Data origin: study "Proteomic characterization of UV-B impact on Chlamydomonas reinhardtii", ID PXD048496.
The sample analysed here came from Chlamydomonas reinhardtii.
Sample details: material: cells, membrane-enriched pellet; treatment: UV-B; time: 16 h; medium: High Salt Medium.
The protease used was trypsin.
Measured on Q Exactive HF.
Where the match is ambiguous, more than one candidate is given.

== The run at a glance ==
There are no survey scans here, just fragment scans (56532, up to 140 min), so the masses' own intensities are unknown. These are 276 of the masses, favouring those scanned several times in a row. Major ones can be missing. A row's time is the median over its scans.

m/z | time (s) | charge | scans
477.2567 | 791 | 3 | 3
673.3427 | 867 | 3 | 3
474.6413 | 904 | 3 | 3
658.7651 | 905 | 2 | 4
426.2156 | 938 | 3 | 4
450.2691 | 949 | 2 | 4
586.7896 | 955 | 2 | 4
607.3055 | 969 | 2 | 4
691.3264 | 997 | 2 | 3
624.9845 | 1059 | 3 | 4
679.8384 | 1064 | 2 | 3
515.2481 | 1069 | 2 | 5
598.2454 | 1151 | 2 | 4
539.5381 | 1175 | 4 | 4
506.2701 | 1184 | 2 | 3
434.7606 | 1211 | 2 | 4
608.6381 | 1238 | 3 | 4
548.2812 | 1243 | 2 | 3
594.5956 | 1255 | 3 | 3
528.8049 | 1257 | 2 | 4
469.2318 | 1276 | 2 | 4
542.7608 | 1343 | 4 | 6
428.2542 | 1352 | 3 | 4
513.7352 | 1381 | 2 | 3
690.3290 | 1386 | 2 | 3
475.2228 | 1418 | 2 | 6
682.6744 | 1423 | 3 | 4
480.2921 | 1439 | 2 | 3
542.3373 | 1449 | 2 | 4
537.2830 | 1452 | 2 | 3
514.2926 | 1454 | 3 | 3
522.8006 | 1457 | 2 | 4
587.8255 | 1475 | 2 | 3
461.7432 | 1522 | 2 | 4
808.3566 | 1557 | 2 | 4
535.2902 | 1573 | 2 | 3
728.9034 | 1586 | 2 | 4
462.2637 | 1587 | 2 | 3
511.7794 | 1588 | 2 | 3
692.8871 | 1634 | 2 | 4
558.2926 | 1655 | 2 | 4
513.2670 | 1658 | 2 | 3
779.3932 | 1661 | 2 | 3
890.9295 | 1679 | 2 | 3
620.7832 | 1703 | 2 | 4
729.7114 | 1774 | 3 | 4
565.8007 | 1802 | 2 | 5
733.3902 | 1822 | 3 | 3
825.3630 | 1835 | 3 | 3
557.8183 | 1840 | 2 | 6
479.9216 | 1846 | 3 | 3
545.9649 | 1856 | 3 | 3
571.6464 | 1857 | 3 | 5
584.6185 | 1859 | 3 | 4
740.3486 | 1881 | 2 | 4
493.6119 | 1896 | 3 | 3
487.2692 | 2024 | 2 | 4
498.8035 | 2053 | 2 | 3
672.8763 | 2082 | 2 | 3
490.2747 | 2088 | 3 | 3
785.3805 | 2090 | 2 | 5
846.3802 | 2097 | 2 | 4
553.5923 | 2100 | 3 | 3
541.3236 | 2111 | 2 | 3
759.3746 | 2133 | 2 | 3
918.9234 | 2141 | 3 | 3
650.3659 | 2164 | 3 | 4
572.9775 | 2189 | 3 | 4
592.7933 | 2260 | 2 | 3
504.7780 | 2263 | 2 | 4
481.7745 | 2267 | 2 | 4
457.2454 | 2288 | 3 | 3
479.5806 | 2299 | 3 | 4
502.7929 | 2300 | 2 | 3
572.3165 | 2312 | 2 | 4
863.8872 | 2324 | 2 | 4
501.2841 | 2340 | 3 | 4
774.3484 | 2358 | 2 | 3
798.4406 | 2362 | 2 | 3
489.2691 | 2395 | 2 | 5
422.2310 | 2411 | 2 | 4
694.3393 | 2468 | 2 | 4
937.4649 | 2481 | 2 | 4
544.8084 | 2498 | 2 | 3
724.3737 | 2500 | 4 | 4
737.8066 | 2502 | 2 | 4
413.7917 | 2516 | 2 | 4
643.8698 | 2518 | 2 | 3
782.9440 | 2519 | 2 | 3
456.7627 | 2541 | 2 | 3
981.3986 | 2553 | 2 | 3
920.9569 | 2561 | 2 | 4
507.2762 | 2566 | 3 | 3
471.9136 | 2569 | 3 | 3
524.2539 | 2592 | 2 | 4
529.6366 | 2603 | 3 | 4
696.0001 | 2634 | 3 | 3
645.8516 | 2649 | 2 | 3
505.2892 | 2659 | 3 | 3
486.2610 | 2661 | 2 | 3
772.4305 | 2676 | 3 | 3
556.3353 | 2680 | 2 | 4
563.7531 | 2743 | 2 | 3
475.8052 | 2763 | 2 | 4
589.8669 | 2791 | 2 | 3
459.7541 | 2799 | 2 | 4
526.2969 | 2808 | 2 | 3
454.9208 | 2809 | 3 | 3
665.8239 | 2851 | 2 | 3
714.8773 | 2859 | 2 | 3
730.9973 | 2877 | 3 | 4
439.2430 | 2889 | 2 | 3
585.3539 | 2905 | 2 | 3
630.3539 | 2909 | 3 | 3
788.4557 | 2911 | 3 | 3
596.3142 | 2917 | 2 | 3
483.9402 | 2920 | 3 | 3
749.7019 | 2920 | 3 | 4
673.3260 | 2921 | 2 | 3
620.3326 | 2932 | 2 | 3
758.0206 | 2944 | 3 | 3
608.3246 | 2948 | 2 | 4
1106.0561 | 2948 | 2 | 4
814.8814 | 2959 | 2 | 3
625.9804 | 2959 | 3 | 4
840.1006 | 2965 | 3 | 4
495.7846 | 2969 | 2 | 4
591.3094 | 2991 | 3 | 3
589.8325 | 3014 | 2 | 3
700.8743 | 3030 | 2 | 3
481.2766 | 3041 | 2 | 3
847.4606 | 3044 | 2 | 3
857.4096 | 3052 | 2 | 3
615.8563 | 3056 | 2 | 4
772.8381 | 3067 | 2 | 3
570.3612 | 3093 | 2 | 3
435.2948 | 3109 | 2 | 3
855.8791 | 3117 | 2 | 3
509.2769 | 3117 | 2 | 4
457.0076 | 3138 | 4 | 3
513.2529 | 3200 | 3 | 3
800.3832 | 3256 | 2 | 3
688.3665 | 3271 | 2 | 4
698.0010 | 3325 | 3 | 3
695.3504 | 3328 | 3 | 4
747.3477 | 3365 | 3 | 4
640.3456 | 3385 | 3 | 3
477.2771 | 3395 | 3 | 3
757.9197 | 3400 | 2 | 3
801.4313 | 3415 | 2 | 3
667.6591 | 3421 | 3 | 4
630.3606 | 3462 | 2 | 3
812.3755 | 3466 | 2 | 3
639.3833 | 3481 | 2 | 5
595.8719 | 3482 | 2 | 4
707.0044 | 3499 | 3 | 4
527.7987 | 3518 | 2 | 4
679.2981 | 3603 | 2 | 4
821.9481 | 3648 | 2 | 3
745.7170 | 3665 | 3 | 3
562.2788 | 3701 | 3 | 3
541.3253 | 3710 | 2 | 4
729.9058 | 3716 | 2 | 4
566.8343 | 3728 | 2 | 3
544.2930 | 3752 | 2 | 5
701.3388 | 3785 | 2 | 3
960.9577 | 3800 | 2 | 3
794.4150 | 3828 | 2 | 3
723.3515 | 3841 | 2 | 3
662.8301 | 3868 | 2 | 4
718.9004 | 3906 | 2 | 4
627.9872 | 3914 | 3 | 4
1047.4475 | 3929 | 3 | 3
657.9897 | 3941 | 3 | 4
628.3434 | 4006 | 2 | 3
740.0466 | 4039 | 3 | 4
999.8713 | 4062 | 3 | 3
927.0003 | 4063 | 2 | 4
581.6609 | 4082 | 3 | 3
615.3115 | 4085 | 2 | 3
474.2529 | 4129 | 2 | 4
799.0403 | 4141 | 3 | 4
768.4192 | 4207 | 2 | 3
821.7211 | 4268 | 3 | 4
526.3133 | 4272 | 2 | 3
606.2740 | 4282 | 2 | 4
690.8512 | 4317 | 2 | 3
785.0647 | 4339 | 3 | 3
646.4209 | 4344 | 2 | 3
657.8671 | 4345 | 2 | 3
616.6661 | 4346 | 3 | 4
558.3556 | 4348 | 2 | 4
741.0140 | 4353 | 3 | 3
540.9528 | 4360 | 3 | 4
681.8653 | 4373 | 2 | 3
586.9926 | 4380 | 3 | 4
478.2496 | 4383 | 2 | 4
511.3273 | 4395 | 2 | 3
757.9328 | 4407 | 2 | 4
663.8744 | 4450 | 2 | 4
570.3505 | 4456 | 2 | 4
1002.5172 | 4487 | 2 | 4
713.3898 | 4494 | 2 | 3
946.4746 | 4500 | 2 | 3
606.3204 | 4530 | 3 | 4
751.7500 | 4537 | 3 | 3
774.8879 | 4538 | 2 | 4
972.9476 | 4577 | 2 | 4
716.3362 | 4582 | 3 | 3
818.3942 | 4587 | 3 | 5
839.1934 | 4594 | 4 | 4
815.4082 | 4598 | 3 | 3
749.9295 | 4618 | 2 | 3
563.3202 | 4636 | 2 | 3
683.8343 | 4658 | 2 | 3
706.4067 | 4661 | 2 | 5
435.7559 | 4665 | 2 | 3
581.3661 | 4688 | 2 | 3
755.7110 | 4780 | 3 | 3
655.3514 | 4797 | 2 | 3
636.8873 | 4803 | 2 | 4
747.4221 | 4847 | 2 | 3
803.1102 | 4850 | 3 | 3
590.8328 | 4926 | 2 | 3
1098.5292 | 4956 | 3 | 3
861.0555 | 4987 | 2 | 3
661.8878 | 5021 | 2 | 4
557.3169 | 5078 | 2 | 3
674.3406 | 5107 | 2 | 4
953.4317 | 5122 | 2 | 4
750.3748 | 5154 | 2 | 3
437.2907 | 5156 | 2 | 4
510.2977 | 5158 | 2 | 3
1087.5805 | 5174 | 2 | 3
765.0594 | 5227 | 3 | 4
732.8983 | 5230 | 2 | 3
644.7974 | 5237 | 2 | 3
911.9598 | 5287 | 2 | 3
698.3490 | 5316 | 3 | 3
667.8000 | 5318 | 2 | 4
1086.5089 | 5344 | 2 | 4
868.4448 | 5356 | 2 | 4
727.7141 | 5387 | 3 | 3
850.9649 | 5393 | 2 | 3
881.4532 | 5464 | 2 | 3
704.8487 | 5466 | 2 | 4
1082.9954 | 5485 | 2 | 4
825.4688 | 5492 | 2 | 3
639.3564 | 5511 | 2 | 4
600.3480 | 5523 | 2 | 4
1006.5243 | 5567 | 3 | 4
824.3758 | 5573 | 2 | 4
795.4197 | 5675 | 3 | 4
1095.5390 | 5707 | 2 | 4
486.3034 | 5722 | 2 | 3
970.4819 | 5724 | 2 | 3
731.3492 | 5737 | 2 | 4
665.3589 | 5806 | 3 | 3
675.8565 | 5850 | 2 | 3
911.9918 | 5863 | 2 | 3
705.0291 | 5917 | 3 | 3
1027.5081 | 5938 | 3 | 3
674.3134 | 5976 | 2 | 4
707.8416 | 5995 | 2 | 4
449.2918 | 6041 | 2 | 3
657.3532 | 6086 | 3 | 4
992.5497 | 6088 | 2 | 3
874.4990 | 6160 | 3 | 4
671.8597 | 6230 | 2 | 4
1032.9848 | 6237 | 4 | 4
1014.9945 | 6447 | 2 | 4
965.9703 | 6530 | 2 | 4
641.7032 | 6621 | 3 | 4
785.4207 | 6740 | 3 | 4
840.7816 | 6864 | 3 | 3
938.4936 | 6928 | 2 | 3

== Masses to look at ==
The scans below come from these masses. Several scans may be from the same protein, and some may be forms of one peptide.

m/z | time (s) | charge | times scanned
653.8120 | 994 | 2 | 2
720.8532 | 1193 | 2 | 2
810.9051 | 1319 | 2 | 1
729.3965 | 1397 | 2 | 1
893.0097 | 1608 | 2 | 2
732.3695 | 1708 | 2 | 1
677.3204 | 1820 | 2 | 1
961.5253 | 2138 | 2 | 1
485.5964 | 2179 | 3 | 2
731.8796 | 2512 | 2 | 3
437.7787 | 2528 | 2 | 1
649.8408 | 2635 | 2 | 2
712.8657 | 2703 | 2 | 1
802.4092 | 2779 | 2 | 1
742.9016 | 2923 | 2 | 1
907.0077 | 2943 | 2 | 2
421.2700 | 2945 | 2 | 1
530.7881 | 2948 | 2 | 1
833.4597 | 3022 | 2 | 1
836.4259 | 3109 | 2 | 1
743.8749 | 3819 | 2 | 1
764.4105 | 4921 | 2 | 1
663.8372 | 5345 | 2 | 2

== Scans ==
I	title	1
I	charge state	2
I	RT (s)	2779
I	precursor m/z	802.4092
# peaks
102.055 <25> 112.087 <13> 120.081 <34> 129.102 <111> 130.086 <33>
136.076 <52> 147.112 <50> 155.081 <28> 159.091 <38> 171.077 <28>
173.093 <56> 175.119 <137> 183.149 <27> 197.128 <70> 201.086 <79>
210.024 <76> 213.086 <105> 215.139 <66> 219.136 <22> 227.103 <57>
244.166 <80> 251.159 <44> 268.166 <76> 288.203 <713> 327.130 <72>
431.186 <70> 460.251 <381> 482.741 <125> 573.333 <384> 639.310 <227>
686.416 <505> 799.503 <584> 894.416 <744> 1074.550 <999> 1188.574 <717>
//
Ion assignments: 175.12 (y1) | 288.20 (y2) | 460.25 (y4) | 573.33 (y5) | 686.42 (y6) | 799.50 (y7) | 1074.55 (y9) | 215.14 (b2) | 197.13 (b2-H2O) | 112.09 (Imm-R-NH3)
Proposed peptide: ITNSNC[+57.0215]DLLIGDIR (prob. 0.99)

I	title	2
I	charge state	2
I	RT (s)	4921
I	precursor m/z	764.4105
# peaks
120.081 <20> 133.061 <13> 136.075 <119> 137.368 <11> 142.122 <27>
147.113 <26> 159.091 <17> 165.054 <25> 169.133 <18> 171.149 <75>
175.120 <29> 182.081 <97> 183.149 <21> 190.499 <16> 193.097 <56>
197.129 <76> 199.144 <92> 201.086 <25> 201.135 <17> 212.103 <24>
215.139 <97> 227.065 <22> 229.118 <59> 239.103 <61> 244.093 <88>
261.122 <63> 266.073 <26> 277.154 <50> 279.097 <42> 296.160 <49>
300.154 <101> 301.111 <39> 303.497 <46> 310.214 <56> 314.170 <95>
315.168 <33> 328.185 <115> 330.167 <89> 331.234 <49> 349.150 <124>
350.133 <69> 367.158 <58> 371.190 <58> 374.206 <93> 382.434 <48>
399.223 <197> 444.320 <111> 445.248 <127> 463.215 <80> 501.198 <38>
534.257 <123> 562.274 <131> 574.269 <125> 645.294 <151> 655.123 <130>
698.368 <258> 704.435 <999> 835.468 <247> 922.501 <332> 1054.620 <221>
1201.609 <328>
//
Ion assignments: 147.11 (y1) | 331.23 (y3) | 444.32 (y4) | 704.44 (y6) | 835.47 (y7) | 922.50 (y8) | 215.14 (b2) | 197.13 (b2-H2O) | 310.21 (b3-H2O) | 330.17 (internal TLD) | 374.21 (internal PYL) | 445.25 (internal PYLA) | 136.08 (Imm-Y)
Proposed peptide: LTLDYSMPYLALK (prob. 0.99)

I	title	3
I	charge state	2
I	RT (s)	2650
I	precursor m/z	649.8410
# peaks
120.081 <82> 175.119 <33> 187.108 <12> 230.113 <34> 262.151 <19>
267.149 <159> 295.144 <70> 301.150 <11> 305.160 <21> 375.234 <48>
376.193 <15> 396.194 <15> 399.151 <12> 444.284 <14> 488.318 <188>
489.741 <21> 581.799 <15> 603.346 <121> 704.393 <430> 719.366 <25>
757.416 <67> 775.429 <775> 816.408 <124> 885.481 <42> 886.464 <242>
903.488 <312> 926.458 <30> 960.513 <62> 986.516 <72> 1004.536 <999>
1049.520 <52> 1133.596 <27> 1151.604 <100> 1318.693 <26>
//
Ion assignments: 175.12 (y1) | 262.15 (y2) | 375.23 (y3) | 488.32 (y4) | 603.35 (y5) | 704.39 (y6) | 775.43 (y7) | 903.49 (y8) | 1004.54 (y9) | 1151.60 (y10) | 295.14 (b2) | 396.19 (b3) | 757.42 (y7-H2O) | 885.48 (y8-H2O) | 886.46 (y8-NH3) | 1133.60 (y10-H2O) | 267.15 (a2) | 230.11 (internal TQ) | 301.15 (internal TQA) | 120.08 (Imm-F)
Proposed peptide: FFTQATDIISR (prob. 0.99)

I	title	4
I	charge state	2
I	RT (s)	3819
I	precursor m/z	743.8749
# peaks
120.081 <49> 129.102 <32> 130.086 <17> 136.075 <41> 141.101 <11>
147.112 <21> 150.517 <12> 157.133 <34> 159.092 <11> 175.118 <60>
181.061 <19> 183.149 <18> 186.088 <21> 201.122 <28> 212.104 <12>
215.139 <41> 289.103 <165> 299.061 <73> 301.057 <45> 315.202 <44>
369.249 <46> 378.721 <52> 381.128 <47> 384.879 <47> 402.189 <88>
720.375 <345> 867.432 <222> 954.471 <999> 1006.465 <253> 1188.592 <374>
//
Ion assignments: 175.12 (y1) | 720.38 (y6) | 867.43 (y7) | 954.47 (y8) | 1188.59 (y10) | 157.13 (a2) | 186.09 (internal GQ) | 120.08 (Imm-F)
Proposed peptide: ALNSFSFGQVNFR (prob. 0.90)

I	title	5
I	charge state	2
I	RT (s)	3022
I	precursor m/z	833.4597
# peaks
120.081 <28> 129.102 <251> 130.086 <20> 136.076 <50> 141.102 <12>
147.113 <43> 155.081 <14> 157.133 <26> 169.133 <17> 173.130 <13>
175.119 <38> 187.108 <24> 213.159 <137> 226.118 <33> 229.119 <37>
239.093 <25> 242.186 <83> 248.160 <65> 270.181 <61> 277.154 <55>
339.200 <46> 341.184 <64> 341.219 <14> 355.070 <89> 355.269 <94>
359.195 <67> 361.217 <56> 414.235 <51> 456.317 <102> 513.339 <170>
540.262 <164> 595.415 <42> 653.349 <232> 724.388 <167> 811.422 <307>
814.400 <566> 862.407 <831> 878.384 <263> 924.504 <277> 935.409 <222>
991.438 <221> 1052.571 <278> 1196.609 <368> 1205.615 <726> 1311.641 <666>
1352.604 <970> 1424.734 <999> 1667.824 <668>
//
Ion assignments: 147.11 (y1) | 248.16 (y2) | 540.26 (y4) | 653.35 (y5) | 724.39 (y6) | 811.42 (y7) | 924.50 (y8) | 1052.57 (y10) | 1196.61 (y12) | 1311.64 (y13) | 1424.73 (y14) | 242.19 (b2) | 355.27 (b3) | 129.10 (y1-H2O) | 130.09 (y1-NH3) | 359.20 (y3-H2O) | 414.24 (internal KLDG) | 136.08 (Imm-Y)
Proposed peptide: LKLDGSGALSALYETK (prob. 0.99)

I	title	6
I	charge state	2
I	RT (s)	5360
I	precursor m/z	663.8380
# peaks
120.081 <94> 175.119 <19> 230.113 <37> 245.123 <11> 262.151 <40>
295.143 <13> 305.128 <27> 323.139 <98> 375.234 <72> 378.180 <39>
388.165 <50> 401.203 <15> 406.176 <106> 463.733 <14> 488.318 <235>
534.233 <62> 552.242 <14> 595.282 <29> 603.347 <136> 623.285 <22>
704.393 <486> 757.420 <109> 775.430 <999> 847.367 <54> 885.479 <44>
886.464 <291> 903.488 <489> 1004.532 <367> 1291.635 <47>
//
Against scan 3, this peptide measures about 27.99 Da heavier. Recurring here: that scan's y2, y3, y4, y5, y6, y7, y8 and y9. Moved by the same mass: that scan's b2 to 323.14.
Ion assignments: 175.12 (y1) | 262.15 (y2) | 375.23 (y3) | 488.32 (y4) | 603.35 (y5) | 704.39 (y6) | 775.43 (y7) | 903.49 (y8) | 1004.53 (y9) | 323.14 (b2) | 552.24 (b4) | 623.29 (b5) | 245.12 (y2-NH3) | 757.42 (y7-H2O) | 885.48 (y8-H2O) | 886.46 (y8-NH3) | 305.13 (b2-H2O) | 406.18 (b3-H2O) | 534.23 (b4-H2O) | 295.14 (a2) | 230.11 (internal TQ) | 401.20 (internal ATDI) | 120.08 (Imm-F)
Proposed peptide: [+27.9949]-FFTQATDIISR (prob. 0.85)

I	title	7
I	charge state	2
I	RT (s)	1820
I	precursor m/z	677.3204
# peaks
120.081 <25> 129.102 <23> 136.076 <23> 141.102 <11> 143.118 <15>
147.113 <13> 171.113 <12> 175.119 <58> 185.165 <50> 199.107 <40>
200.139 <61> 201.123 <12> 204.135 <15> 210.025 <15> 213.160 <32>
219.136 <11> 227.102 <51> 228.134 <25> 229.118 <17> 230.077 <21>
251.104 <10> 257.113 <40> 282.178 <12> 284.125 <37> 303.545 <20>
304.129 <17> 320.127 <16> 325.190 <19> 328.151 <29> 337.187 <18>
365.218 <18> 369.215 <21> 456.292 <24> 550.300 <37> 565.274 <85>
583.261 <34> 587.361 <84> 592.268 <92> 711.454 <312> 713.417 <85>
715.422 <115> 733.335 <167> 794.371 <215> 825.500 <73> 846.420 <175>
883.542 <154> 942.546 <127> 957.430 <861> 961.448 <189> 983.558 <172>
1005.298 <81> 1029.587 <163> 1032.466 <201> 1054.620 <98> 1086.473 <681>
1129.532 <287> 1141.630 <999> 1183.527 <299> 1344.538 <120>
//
Ion assignments: 175.12 (y1) | 550.30 (y4) | 794.37 (y6) | 957.43 (y7) | 1086.47 (y8) | 1183.53 (y9) | 592.27 (y9 2+) | 171.11 (b2) | 583.26 (y9-H2O 2+) | 1032.47 (b9-H2O) | 143.12 (a2) | 120.08 (Imm-F) | 136.08 (Imm-Y)
Proposed peptide: VAPEYDEFVER (prob. 0.99)

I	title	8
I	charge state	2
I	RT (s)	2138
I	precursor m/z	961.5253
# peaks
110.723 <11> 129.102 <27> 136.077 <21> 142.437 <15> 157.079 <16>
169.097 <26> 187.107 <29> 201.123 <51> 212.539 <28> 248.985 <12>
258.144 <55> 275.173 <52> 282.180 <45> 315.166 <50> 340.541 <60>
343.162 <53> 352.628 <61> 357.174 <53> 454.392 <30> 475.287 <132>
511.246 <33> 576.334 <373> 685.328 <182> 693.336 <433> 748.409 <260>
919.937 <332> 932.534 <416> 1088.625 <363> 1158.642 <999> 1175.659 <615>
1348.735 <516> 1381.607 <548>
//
Ion assignments: 275.17 (y2) | 475.29 (y4) | 576.33 (y5) | 748.41 (y7) | 932.53 (y9) | 1088.63 (y11) | 1175.66 (y12) | 201.12 (b2) | 129.10 (y1-H2O) | 258.14 (y2-NH3) | 1158.64 (y12-NH3) | 282.18 (b3-H2O) | 169.10 (internal SV-H2O) | 187.11 (internal SV) | 315.17 (internal ASGV)
Proposed peptide: LSVSSTTASGVALTATTVQK (prob. 0.90)

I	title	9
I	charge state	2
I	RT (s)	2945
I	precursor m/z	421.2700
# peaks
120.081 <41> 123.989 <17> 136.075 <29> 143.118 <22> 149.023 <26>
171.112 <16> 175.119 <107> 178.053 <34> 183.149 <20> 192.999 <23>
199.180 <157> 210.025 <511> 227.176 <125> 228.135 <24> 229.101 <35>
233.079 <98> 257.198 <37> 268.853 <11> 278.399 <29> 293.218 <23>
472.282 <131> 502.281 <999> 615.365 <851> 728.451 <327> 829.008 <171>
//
Ion assignments: 175.12 (y1) | 502.28 (y4) | 615.37 (y5) | 728.45 (y6) | 227.18 (b2) | 199.18 (a2) | 229.10 (internal PM)
Proposed peptide: LLLPMVR (prob. 0.95)

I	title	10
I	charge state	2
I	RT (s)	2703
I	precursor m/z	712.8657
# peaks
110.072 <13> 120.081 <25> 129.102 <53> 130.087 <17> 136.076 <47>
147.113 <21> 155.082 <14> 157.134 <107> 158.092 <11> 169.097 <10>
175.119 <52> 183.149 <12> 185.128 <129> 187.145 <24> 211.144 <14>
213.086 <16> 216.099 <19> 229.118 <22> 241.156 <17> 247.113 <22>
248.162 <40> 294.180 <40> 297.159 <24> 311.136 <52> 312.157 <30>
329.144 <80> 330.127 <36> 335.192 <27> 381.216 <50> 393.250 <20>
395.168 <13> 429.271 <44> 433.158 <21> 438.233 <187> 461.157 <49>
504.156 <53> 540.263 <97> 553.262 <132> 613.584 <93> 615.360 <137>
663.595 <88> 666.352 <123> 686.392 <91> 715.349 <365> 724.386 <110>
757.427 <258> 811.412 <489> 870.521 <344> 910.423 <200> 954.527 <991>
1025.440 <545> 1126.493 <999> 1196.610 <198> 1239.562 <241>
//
Relative to scan 5, the neutral mass is about 241.19 Da lighter. Shared peaks include that scan's y1, y2, y4, y6, y7 and y12.
Ion assignments: 147.11 (y1) | 248.16 (y2) | 540.26 (y4) | 724.39 (y6) | 811.41 (y7) | 1196.61 (y12) | 229.12 (b2) | 129.10 (y1-H2O) | 130.09 (y1-NH3) | 136.08 (Imm-Y)
Proposed peptide: LDGSGALSALYETK (prob. 0.90)

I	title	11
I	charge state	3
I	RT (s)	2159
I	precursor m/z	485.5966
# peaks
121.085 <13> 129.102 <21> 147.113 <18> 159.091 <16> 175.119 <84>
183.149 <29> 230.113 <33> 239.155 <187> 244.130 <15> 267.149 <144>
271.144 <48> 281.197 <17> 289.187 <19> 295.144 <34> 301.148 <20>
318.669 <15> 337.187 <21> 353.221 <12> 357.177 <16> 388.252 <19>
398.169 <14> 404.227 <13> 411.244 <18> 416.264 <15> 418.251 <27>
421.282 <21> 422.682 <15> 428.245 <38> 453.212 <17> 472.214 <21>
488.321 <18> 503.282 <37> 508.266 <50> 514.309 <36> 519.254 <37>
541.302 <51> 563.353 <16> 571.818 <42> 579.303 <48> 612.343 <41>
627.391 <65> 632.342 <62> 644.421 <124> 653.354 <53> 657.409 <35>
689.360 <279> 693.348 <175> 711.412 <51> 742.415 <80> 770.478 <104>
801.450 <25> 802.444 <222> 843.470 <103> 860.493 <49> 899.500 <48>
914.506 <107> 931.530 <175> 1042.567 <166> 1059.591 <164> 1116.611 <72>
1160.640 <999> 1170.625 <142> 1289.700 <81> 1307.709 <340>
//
Compared with scan 3, the neutral mass is about 156.10 Da heavier. Shared peaks include scan 3's b2 and y1. Moved by the same mass: scan 3's y2 to 418.25 (y3 here), y4 to 644.42 (y5 here), y6 to 860.49 (y7 here), y7 to 931.53 (y8 here), y8 to 1059.59 (y9 here).
Ion assignments: 175.12 (y1) | 418.25 (y3) | 644.42 (y5) | 860.49 (y7) | 931.53 (y8) | 1059.59 (y9) | 1160.64 (y10) | 1307.71 (y11) | 295.14 (b2) | 514.31 (y4-NH3) | 627.39 (y5-NH3) | 742.42 (y6-NH3) | 843.47 (y7-NH3) | 914.51 (y8-NH3) | 1042.57 (y9-NH3) | 571.82 (y10-H2O 2+) | 1289.70 (y11-H2O) | 267.15 (a2) | 230.11 (internal TQ) | 301.15 (internal TQA)
Proposed peptide: FFTQATDIISRR (prob. 0.99)

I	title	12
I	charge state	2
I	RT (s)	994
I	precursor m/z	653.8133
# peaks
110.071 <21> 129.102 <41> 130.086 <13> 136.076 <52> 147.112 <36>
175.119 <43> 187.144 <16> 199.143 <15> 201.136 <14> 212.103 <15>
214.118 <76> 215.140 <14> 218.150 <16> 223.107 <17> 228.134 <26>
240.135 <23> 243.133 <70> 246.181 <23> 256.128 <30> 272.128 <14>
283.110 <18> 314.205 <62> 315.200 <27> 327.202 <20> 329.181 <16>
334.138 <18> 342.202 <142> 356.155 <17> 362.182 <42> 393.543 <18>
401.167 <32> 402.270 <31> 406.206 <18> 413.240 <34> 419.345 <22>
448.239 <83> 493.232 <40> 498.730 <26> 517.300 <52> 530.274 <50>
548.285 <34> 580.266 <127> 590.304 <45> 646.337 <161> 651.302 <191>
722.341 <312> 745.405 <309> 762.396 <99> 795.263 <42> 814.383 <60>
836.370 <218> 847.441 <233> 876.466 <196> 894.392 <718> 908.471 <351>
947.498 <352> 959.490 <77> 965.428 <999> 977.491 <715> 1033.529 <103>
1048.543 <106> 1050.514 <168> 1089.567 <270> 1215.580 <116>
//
Ion assignments: 175.12 (y1) | 406.21 (y4) | 493.23 (y5) | 580.27 (y6) | 651.30 (y7) | 722.34 (y8) | 894.39 (y10) | 965.43 (y11) | 243.13 (b2) | 342.20 (b3) | 413.24 (b4) | 814.38 (b9) | 215.14 (a2) | 314.21 (a3) | 228.13 (internal VAG)
Proposed peptide: [+27.9949]-TLVAGDAASSGSSR (prob. 0.90)

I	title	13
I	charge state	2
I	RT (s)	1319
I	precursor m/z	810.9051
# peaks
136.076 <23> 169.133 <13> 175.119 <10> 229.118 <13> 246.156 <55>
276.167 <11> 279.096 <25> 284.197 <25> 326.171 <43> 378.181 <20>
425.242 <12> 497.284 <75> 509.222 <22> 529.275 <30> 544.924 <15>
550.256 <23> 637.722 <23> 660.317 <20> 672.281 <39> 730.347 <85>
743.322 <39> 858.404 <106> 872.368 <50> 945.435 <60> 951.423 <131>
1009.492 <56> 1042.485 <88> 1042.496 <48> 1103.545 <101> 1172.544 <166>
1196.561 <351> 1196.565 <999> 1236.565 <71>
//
Ion assignments: 175.12 (y1) | 246.16 (y2) | 529.28 (y5) | 730.35 (y8) | 858.40 (y10) | 945.44 (y11) | 1042.50 (y12) | 550.26 (y13 2+) | 1196.57 (y14) | 229.12 (b2) | 326.17 (b3) | 425.24 (b4)
Proposed peptide: DLPVPGPSGAGGSPADAR (prob. 0.99)

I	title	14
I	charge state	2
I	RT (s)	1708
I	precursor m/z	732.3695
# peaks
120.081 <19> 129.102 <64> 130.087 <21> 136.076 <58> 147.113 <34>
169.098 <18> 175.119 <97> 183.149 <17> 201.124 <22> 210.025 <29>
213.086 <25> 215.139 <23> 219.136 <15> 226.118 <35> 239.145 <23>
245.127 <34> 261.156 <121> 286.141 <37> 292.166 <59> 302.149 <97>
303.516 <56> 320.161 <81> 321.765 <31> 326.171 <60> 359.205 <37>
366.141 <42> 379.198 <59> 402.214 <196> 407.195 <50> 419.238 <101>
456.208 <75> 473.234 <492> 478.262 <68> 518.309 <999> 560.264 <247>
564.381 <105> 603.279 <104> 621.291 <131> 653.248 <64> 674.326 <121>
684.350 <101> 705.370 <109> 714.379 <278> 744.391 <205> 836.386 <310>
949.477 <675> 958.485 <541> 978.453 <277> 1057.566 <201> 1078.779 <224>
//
Ion assignments: 147.11 (y1) | 261.16 (y2) | 473.23 (y4) | 560.26 (y5) | 744.39 (y7) | 958.49 (y9) | 1057.57 (y10) | 320.16 (b2) | 407.20 (b3) | 621.29 (b5) | 130.09 (y1-NH3) | 456.21 (y4-NH3) | 302.15 (b2-H2O) | 603.28 (b5-H2O) | 129.10 (a1) | 292.17 (a2) | 379.20 (a3) | 286.14 (internal DVA) | 136.08 (Imm-Y)
Proposed peptide: [+27.9949]-KYSVDVALSPDNK (prob. 0.50); K[+27.9949]YSVDVALSPDNK (prob. 0.35)

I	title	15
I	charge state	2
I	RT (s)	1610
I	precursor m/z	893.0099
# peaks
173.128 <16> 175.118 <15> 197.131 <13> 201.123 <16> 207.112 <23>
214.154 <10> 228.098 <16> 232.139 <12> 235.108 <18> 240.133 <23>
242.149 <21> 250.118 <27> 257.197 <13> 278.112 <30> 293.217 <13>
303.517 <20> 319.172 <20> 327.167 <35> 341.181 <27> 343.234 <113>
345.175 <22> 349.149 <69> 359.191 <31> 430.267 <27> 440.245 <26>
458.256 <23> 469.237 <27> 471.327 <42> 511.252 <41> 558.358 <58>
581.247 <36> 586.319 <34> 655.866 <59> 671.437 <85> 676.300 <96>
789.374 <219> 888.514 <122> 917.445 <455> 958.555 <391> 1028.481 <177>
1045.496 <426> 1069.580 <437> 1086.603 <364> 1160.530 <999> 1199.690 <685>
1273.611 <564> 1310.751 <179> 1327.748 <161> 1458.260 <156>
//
Ion assignments: 343.23 (y3) | 471.33 (y4) | 558.36 (y5) | 671.44 (y6) | 958.56 (y9) | 1086.60 (y10) | 1199.69 (y11) | 1327.75 (y12) | 201.12 (b2) | 345.18 (b4) | 458.26 (b5) | 586.32 (b6) | 1069.58 (y10-NH3) | 1310.75 (y12-NH3) | 655.87 (y12-NH3 2+) | 240.13 (b3-H2O) | 327.17 (b4-H2O) | 440.25 (b5-H2O) | 173.13 (a2) | 430.27 (a5) | 214.15 (internal LQ-CO) | 242.15 (internal LQ) | 359.19 (internal TGSL)
Proposed peptide: VTGSLQLQATDLSKPVK (prob. 0.99)

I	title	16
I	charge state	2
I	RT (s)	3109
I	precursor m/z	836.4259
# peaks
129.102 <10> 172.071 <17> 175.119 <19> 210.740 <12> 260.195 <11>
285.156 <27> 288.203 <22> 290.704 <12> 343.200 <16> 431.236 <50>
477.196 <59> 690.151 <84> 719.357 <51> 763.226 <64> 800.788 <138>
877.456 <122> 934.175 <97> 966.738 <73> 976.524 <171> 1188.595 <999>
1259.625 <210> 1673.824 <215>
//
Ion assignments: 175.12 (y1) | 431.24 (y4) | 877.46 (y8) | 976.52 (y9) | 1188.60 (y11) | 1259.63 (y12) | 172.07 (b2) | 285.16 (b3)
Proposed peptide: GNLQAPDVAFIDNAAR (prob. 0.99)

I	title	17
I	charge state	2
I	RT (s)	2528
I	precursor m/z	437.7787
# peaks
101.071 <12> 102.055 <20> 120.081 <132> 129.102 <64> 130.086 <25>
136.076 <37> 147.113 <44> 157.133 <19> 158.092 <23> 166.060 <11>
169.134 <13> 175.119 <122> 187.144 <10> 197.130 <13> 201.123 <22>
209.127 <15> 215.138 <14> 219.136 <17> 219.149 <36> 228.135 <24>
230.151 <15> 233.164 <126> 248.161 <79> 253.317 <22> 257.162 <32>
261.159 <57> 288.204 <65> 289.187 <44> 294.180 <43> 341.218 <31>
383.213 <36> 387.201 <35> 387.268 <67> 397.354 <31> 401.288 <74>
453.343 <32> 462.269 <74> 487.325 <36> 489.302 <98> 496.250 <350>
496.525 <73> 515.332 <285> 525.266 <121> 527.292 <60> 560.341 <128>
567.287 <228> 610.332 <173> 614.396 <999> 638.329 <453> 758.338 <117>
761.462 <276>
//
Ion assignments: 175.12 (y1) | 387.27 (y3) | 515.33 (y4) | 614.40 (y5) | 761.46 (y6) | 261.16 (b2) | 158.09 (y1-NH3) | 257.16 (y2-NH3) | 233.16 (a2) | 228.14 (internal VQ) | 341.22 (internal VQL) | 101.07 (Imm-Q) | 120.08 (Imm-F)
Proposed peptide: LFVQLVR (prob. 0.99)

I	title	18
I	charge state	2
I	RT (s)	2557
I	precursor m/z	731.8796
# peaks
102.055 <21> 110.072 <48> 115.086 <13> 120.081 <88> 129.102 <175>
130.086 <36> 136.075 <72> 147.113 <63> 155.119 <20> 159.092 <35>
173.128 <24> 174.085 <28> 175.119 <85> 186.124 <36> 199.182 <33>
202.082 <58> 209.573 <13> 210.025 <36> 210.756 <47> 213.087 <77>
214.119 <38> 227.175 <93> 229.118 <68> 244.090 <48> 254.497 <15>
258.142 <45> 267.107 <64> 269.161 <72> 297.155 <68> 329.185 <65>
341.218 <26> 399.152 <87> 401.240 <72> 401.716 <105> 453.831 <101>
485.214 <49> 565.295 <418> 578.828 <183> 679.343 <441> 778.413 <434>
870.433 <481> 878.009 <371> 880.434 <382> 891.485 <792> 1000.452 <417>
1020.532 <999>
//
Ion assignments: 147.11 (y1) | 565.30 (y5) | 679.34 (y6) | 778.41 (y7) | 891.49 (y8) | 1020.53 (y9) | 202.08 (b3) | 129.10 (y1-H2O) | 130.09 (y1-NH3) | 297.16 (b4-H2O) | 174.09 (a3) | 186.12 (internal VN-CO) | 214.12 (internal VN) | 258.14 (internal GSI) | 102.06 (Imm-E) | 136.08 (Imm-Y)
Proposed peptide: GGSIQELVNPSAYK (prob. 0.99)

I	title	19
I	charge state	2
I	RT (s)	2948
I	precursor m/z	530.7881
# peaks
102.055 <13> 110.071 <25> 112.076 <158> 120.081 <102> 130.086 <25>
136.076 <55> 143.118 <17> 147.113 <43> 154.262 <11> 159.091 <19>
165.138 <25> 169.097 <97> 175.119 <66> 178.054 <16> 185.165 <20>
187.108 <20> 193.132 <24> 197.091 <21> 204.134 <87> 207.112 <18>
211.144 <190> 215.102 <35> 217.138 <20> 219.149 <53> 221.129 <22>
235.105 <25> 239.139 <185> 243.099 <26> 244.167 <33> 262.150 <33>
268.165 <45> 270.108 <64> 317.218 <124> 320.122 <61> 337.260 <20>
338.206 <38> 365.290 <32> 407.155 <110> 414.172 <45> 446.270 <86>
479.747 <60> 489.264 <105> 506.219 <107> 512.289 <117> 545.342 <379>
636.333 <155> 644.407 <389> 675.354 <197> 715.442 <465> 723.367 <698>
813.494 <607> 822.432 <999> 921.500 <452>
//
Ion assignments: 147.11 (y1) | 204.13 (y2) | 317.22 (y3) | 489.26 (y5) | 636.33 (y6) | 723.37 (y7) | 822.43 (y8) | 921.50 (y9) | 239.14 (b2) | 338.21 (b3) | 130.09 (y1-NH3) | 187.11 (y2-NH3) | 221.13 (b2-H2O) | 112.08 (a1) | 211.14 (a2) | 207.11 (internal SF-CO) | 235.11 (internal SF) | 320.12 (internal FGD) | 407.16 (internal SFGD) | 120.08 (Imm-F)
Proposed peptide: [+42.0106]-PVVSFGDIGK (prob. 0.99)
Another precursor seems to contribute: VFPAVVALSR/2 at m/z 529.82, with 175.12 (y1) | 262.15 (y2) | 446.27 (y4) | 545.34 (y5) | 644.41 (y6) | 715.44 (y7)

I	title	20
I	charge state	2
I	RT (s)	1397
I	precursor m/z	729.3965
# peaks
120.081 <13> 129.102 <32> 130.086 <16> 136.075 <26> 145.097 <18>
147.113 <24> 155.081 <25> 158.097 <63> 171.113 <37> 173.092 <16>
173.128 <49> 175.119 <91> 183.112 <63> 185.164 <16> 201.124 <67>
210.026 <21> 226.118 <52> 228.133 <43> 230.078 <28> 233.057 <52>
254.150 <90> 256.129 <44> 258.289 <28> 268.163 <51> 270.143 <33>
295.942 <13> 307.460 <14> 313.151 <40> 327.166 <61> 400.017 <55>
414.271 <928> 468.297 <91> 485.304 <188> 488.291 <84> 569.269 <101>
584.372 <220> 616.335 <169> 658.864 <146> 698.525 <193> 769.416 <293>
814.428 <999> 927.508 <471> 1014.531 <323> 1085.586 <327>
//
Ion assignments: 147.11 (y1) | 414.27 (y4) | 485.30 (y5) | 584.37 (y6) | 814.43 (y8) | 927.51 (y9) | 1014.53 (y10) | 1085.59 (y11) | 201.12 (b2) | 129.10 (y1-H2O) | 130.09 (y1-NH3) | 183.11 (b2-H2O) | 254.15 (b3-H2O) | 173.13 (a2) | 145.10 (internal TA-CO) | 155.08 (internal PG) | 171.11 (internal VA) | 173.09 (internal TA) | 226.12 (internal APG) | 268.16 (internal VAP)
Proposed peptide: VTATASIN[+0.9840]DVAPGIK (prob. 0.95)

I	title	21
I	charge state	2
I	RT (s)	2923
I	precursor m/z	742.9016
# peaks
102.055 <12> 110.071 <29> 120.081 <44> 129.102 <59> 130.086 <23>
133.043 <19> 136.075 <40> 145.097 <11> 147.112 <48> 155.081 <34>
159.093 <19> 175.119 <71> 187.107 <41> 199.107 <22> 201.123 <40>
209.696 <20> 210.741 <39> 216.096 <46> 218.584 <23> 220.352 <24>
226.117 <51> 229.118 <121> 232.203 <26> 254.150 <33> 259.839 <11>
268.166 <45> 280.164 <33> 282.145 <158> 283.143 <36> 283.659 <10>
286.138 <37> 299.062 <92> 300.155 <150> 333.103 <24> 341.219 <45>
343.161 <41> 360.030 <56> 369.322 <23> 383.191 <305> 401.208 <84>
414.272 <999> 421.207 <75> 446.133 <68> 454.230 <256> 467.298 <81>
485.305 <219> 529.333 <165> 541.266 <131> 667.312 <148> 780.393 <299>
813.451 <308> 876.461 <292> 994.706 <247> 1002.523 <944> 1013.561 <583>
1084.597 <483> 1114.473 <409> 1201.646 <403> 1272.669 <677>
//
Against scan 20, the neutral mass is about 27.01 Da heavier. The peaks in common include scan 20's y1, y4 and y5.
Ion assignments: 147.11 (y1) | 414.27 (y4) | 485.31 (y5) | 813.45 (y8) | 1013.56 (y10) | 1084.60 (y11) | 229.12 (b2) | 300.16 (b3) | 401.21 (b4) | 129.10 (y1-H2O) | 130.09 (y1-NH3) | 282.15 (b3-H2O) | 383.19 (b4-H2O) | 454.23 (b5-H2O) | 541.27 (b6-H2O) | 201.12 (a2) | 155.08 (internal PG) | 226.12 (internal APG) | 268.17 (internal VAP) | 286.14 (internal DVA) | 343.16 (internal IND)
Proposed peptide: [+27.9949]-VTATASINDVAPGIK (prob. 0.85)

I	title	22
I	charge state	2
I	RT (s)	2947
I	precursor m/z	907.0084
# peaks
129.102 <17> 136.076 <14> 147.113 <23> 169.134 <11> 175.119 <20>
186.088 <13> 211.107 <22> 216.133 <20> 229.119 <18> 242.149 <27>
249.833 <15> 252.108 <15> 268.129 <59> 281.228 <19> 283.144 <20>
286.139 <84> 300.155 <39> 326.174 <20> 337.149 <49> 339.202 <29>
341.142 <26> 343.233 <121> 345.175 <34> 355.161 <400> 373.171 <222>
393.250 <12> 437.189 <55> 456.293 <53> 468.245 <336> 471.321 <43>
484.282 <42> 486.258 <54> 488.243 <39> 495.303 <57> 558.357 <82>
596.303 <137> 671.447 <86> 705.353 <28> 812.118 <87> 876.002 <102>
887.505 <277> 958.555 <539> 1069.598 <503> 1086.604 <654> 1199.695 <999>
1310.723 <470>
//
Relative to scan 15, this peptide measures about 28.00 Da heavier. The peaks in common include scan 15's y3, y4, y5, y6, y9, y10 and y11. Shifted by that mass: that scan's b2 to 229.12, b4 to 373.17, b5 to 486.26.
Ion assignments: 147.11 (y1) | 343.23 (y3) | 471.32 (y4) | 558.36 (y5) | 671.45 (y6) | 887.51 (y8) | 958.56 (y9) | 1086.60 (y10) | 1199.70 (y11) | 229.12 (b2) | 286.14 (b3) | 373.17 (b4) | 486.26 (b5) | 129.10 (y1-H2O) | 1069.60 (y10-NH3) | 1310.72 (y12-NH3) | 211.11 (b2-H2O) | 268.13 (b3-H2O) | 355.16 (b4-H2O) | 468.25 (b5-H2O) | 596.30 (b6-H2O) | 345.18 (a4) | 216.13 (internal SK) | 242.15 (internal LQ)
Proposed peptide: [+27.9949]-VTGSLQLQATDLSKPVK (prob. 0.85)

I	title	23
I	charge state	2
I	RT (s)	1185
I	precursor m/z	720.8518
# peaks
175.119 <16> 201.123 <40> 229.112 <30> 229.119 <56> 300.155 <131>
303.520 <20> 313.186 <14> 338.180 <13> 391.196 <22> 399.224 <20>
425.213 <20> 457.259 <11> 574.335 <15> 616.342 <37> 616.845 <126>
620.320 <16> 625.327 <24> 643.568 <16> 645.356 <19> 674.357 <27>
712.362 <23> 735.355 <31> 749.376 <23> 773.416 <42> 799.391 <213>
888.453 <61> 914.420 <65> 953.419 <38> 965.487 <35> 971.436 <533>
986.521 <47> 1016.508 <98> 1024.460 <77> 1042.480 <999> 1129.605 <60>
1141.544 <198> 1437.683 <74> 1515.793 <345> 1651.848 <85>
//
Ion assignments: 175.12 (y1) | 338.18 (y2) | 425.21 (y3) | 625.33 (y5) | 712.36 (y6) | 799.39 (y7) | 914.42 (y8) | 971.44 (y9) | 1042.48 (y10) | 1141.54 (y11) | 229.12 (b2) | 300.16 (b3) | 399.22 (b4) | 391.20 (y7-H2O 2+) | 953.42 (y9-H2O) | 1024.46 (y10-H2O) | 201.12 (a2)
Proposed peptide: DLAVAGDSSTVSYR (prob. 0.99)
Another precursor seems to contribute: LAQLQDQAAAAVSR/2 at m/z 721.39, with 313.19 (b3) | 574.34 (y6) | 888.45 (y9) | 1016.51 (y10)

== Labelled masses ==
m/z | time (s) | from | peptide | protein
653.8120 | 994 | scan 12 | [+27.9949]-TLVAGDAASSGSSR | CoA carboxyltransferase N-terminal domain-containing protein (A0A2K3D1L8)
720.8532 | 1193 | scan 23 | DLAVAGDSSTVSYR | CoA carboxyltransferase N-terminal domain-containing protein (A0A2K3D1L8)
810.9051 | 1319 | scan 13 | DLPVPGPSGAGGSPADAR | GYF domain-containing protein (A8J6R5)
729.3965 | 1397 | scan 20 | VTATASIN[+0.9840]DVAPGIK | Uncharacterized protein (A8I528)
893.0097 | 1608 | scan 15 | VTGSLQLQATDLSKPVK | Uncharacterized protein (A8I528)
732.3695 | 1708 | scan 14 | [+27.9949]-KYSVDVALSPDNK (site uncertain) | Uncharacterized protein (A8I528)
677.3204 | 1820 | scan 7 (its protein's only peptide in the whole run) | VAPEYDEFVER | Thiaminase-2/PQQC domain-containing protein (A0A2K3DFF7) (rests on one peptide)
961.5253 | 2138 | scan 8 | LSVSSTTASGVALTATTVQK | Uncharacterized protein (A8I528)
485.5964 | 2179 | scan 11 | FFTQATDIISRR | PSAH
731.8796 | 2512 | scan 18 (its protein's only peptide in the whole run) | GGSIQELVNPSAYK | ER membrane protein complex subunit 6 (A0A2K3CXG5) (rests on one peptide)
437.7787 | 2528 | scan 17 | LFVQLVR | Protein kinase domain-containing protein (A0A2K3DFD9)
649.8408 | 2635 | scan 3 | FFTQATDIISR | PSAH
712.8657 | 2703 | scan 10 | LDGSGALSALYETK | Uncharacterized protein (A8I528)
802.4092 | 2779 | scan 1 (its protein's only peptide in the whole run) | ITNSNC[+57.0215]DLLIGDIR | Uncharacterized protein (A0A2K3CXC8) (rests on one peptide)
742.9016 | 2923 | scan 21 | [+27.9949]-VTATASINDVAPGIK | Uncharacterized protein (A8I528)
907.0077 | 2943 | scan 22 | [+27.9949]-VTGSLQLQATDLSKPVK | Uncharacterized protein (A8I528)
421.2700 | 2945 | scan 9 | LLLPMVR | GYF domain-containing protein (A8J6R5)
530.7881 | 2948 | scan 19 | [+42.0106]-PVVSFGDIGK | Uncharacterized protein (A8I528)
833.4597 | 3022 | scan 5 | LKLDGSGALSALYETK | Uncharacterized protein (A8I528)
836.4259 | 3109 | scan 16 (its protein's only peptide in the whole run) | GNLQAPDVAFIDNAAR | COP9 signalosome complex subunit 3 (A0A2K3CUI2) (rests on one peptide)
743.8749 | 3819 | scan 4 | ALNSFSFGQVNFR | Uncharacterized 341.7 kDa protein in psbD-psbC intergenic region (Q32065)
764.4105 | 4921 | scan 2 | LTLDYSMPYLALK | Uncharacterized protein (A8I528)
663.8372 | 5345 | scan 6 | [+27.9949]-FFTQATDIISR | PSAH

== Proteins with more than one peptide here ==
- Scans 2, 5, 8, 10, 14, 15, 19, 20, 21 and 22: 8 peptides of Uncharacterized protein (CHLRE_05g241950v5, A8I528). These scans cover residues 2-11, 32-51, 67-94, 109-121, 230-245 and 252-268 of its 276 residues.
- Scans 3, 6 and 11: 2 peptides of Photosystem I reaction center subunit VI, chloroplastic (PSAH, P13352). These scans cover residues 69-80 of its 130 residues.
- Scans 9 and 13: 2 peptides of GYF domain-containing protein (CHLRE_17g727100v5, A8J6R5). These scans cover residues 52-69 and 194-200 of its 244 residues.
- Scans 12 and 23: 2 peptides of CoA carboxyltransferase N-terminal domain-containing protein (CHLRE_12g484000v5, A0A2K3D1L8). These scans cover residues 367-380 and 388-401 of its 455 residues.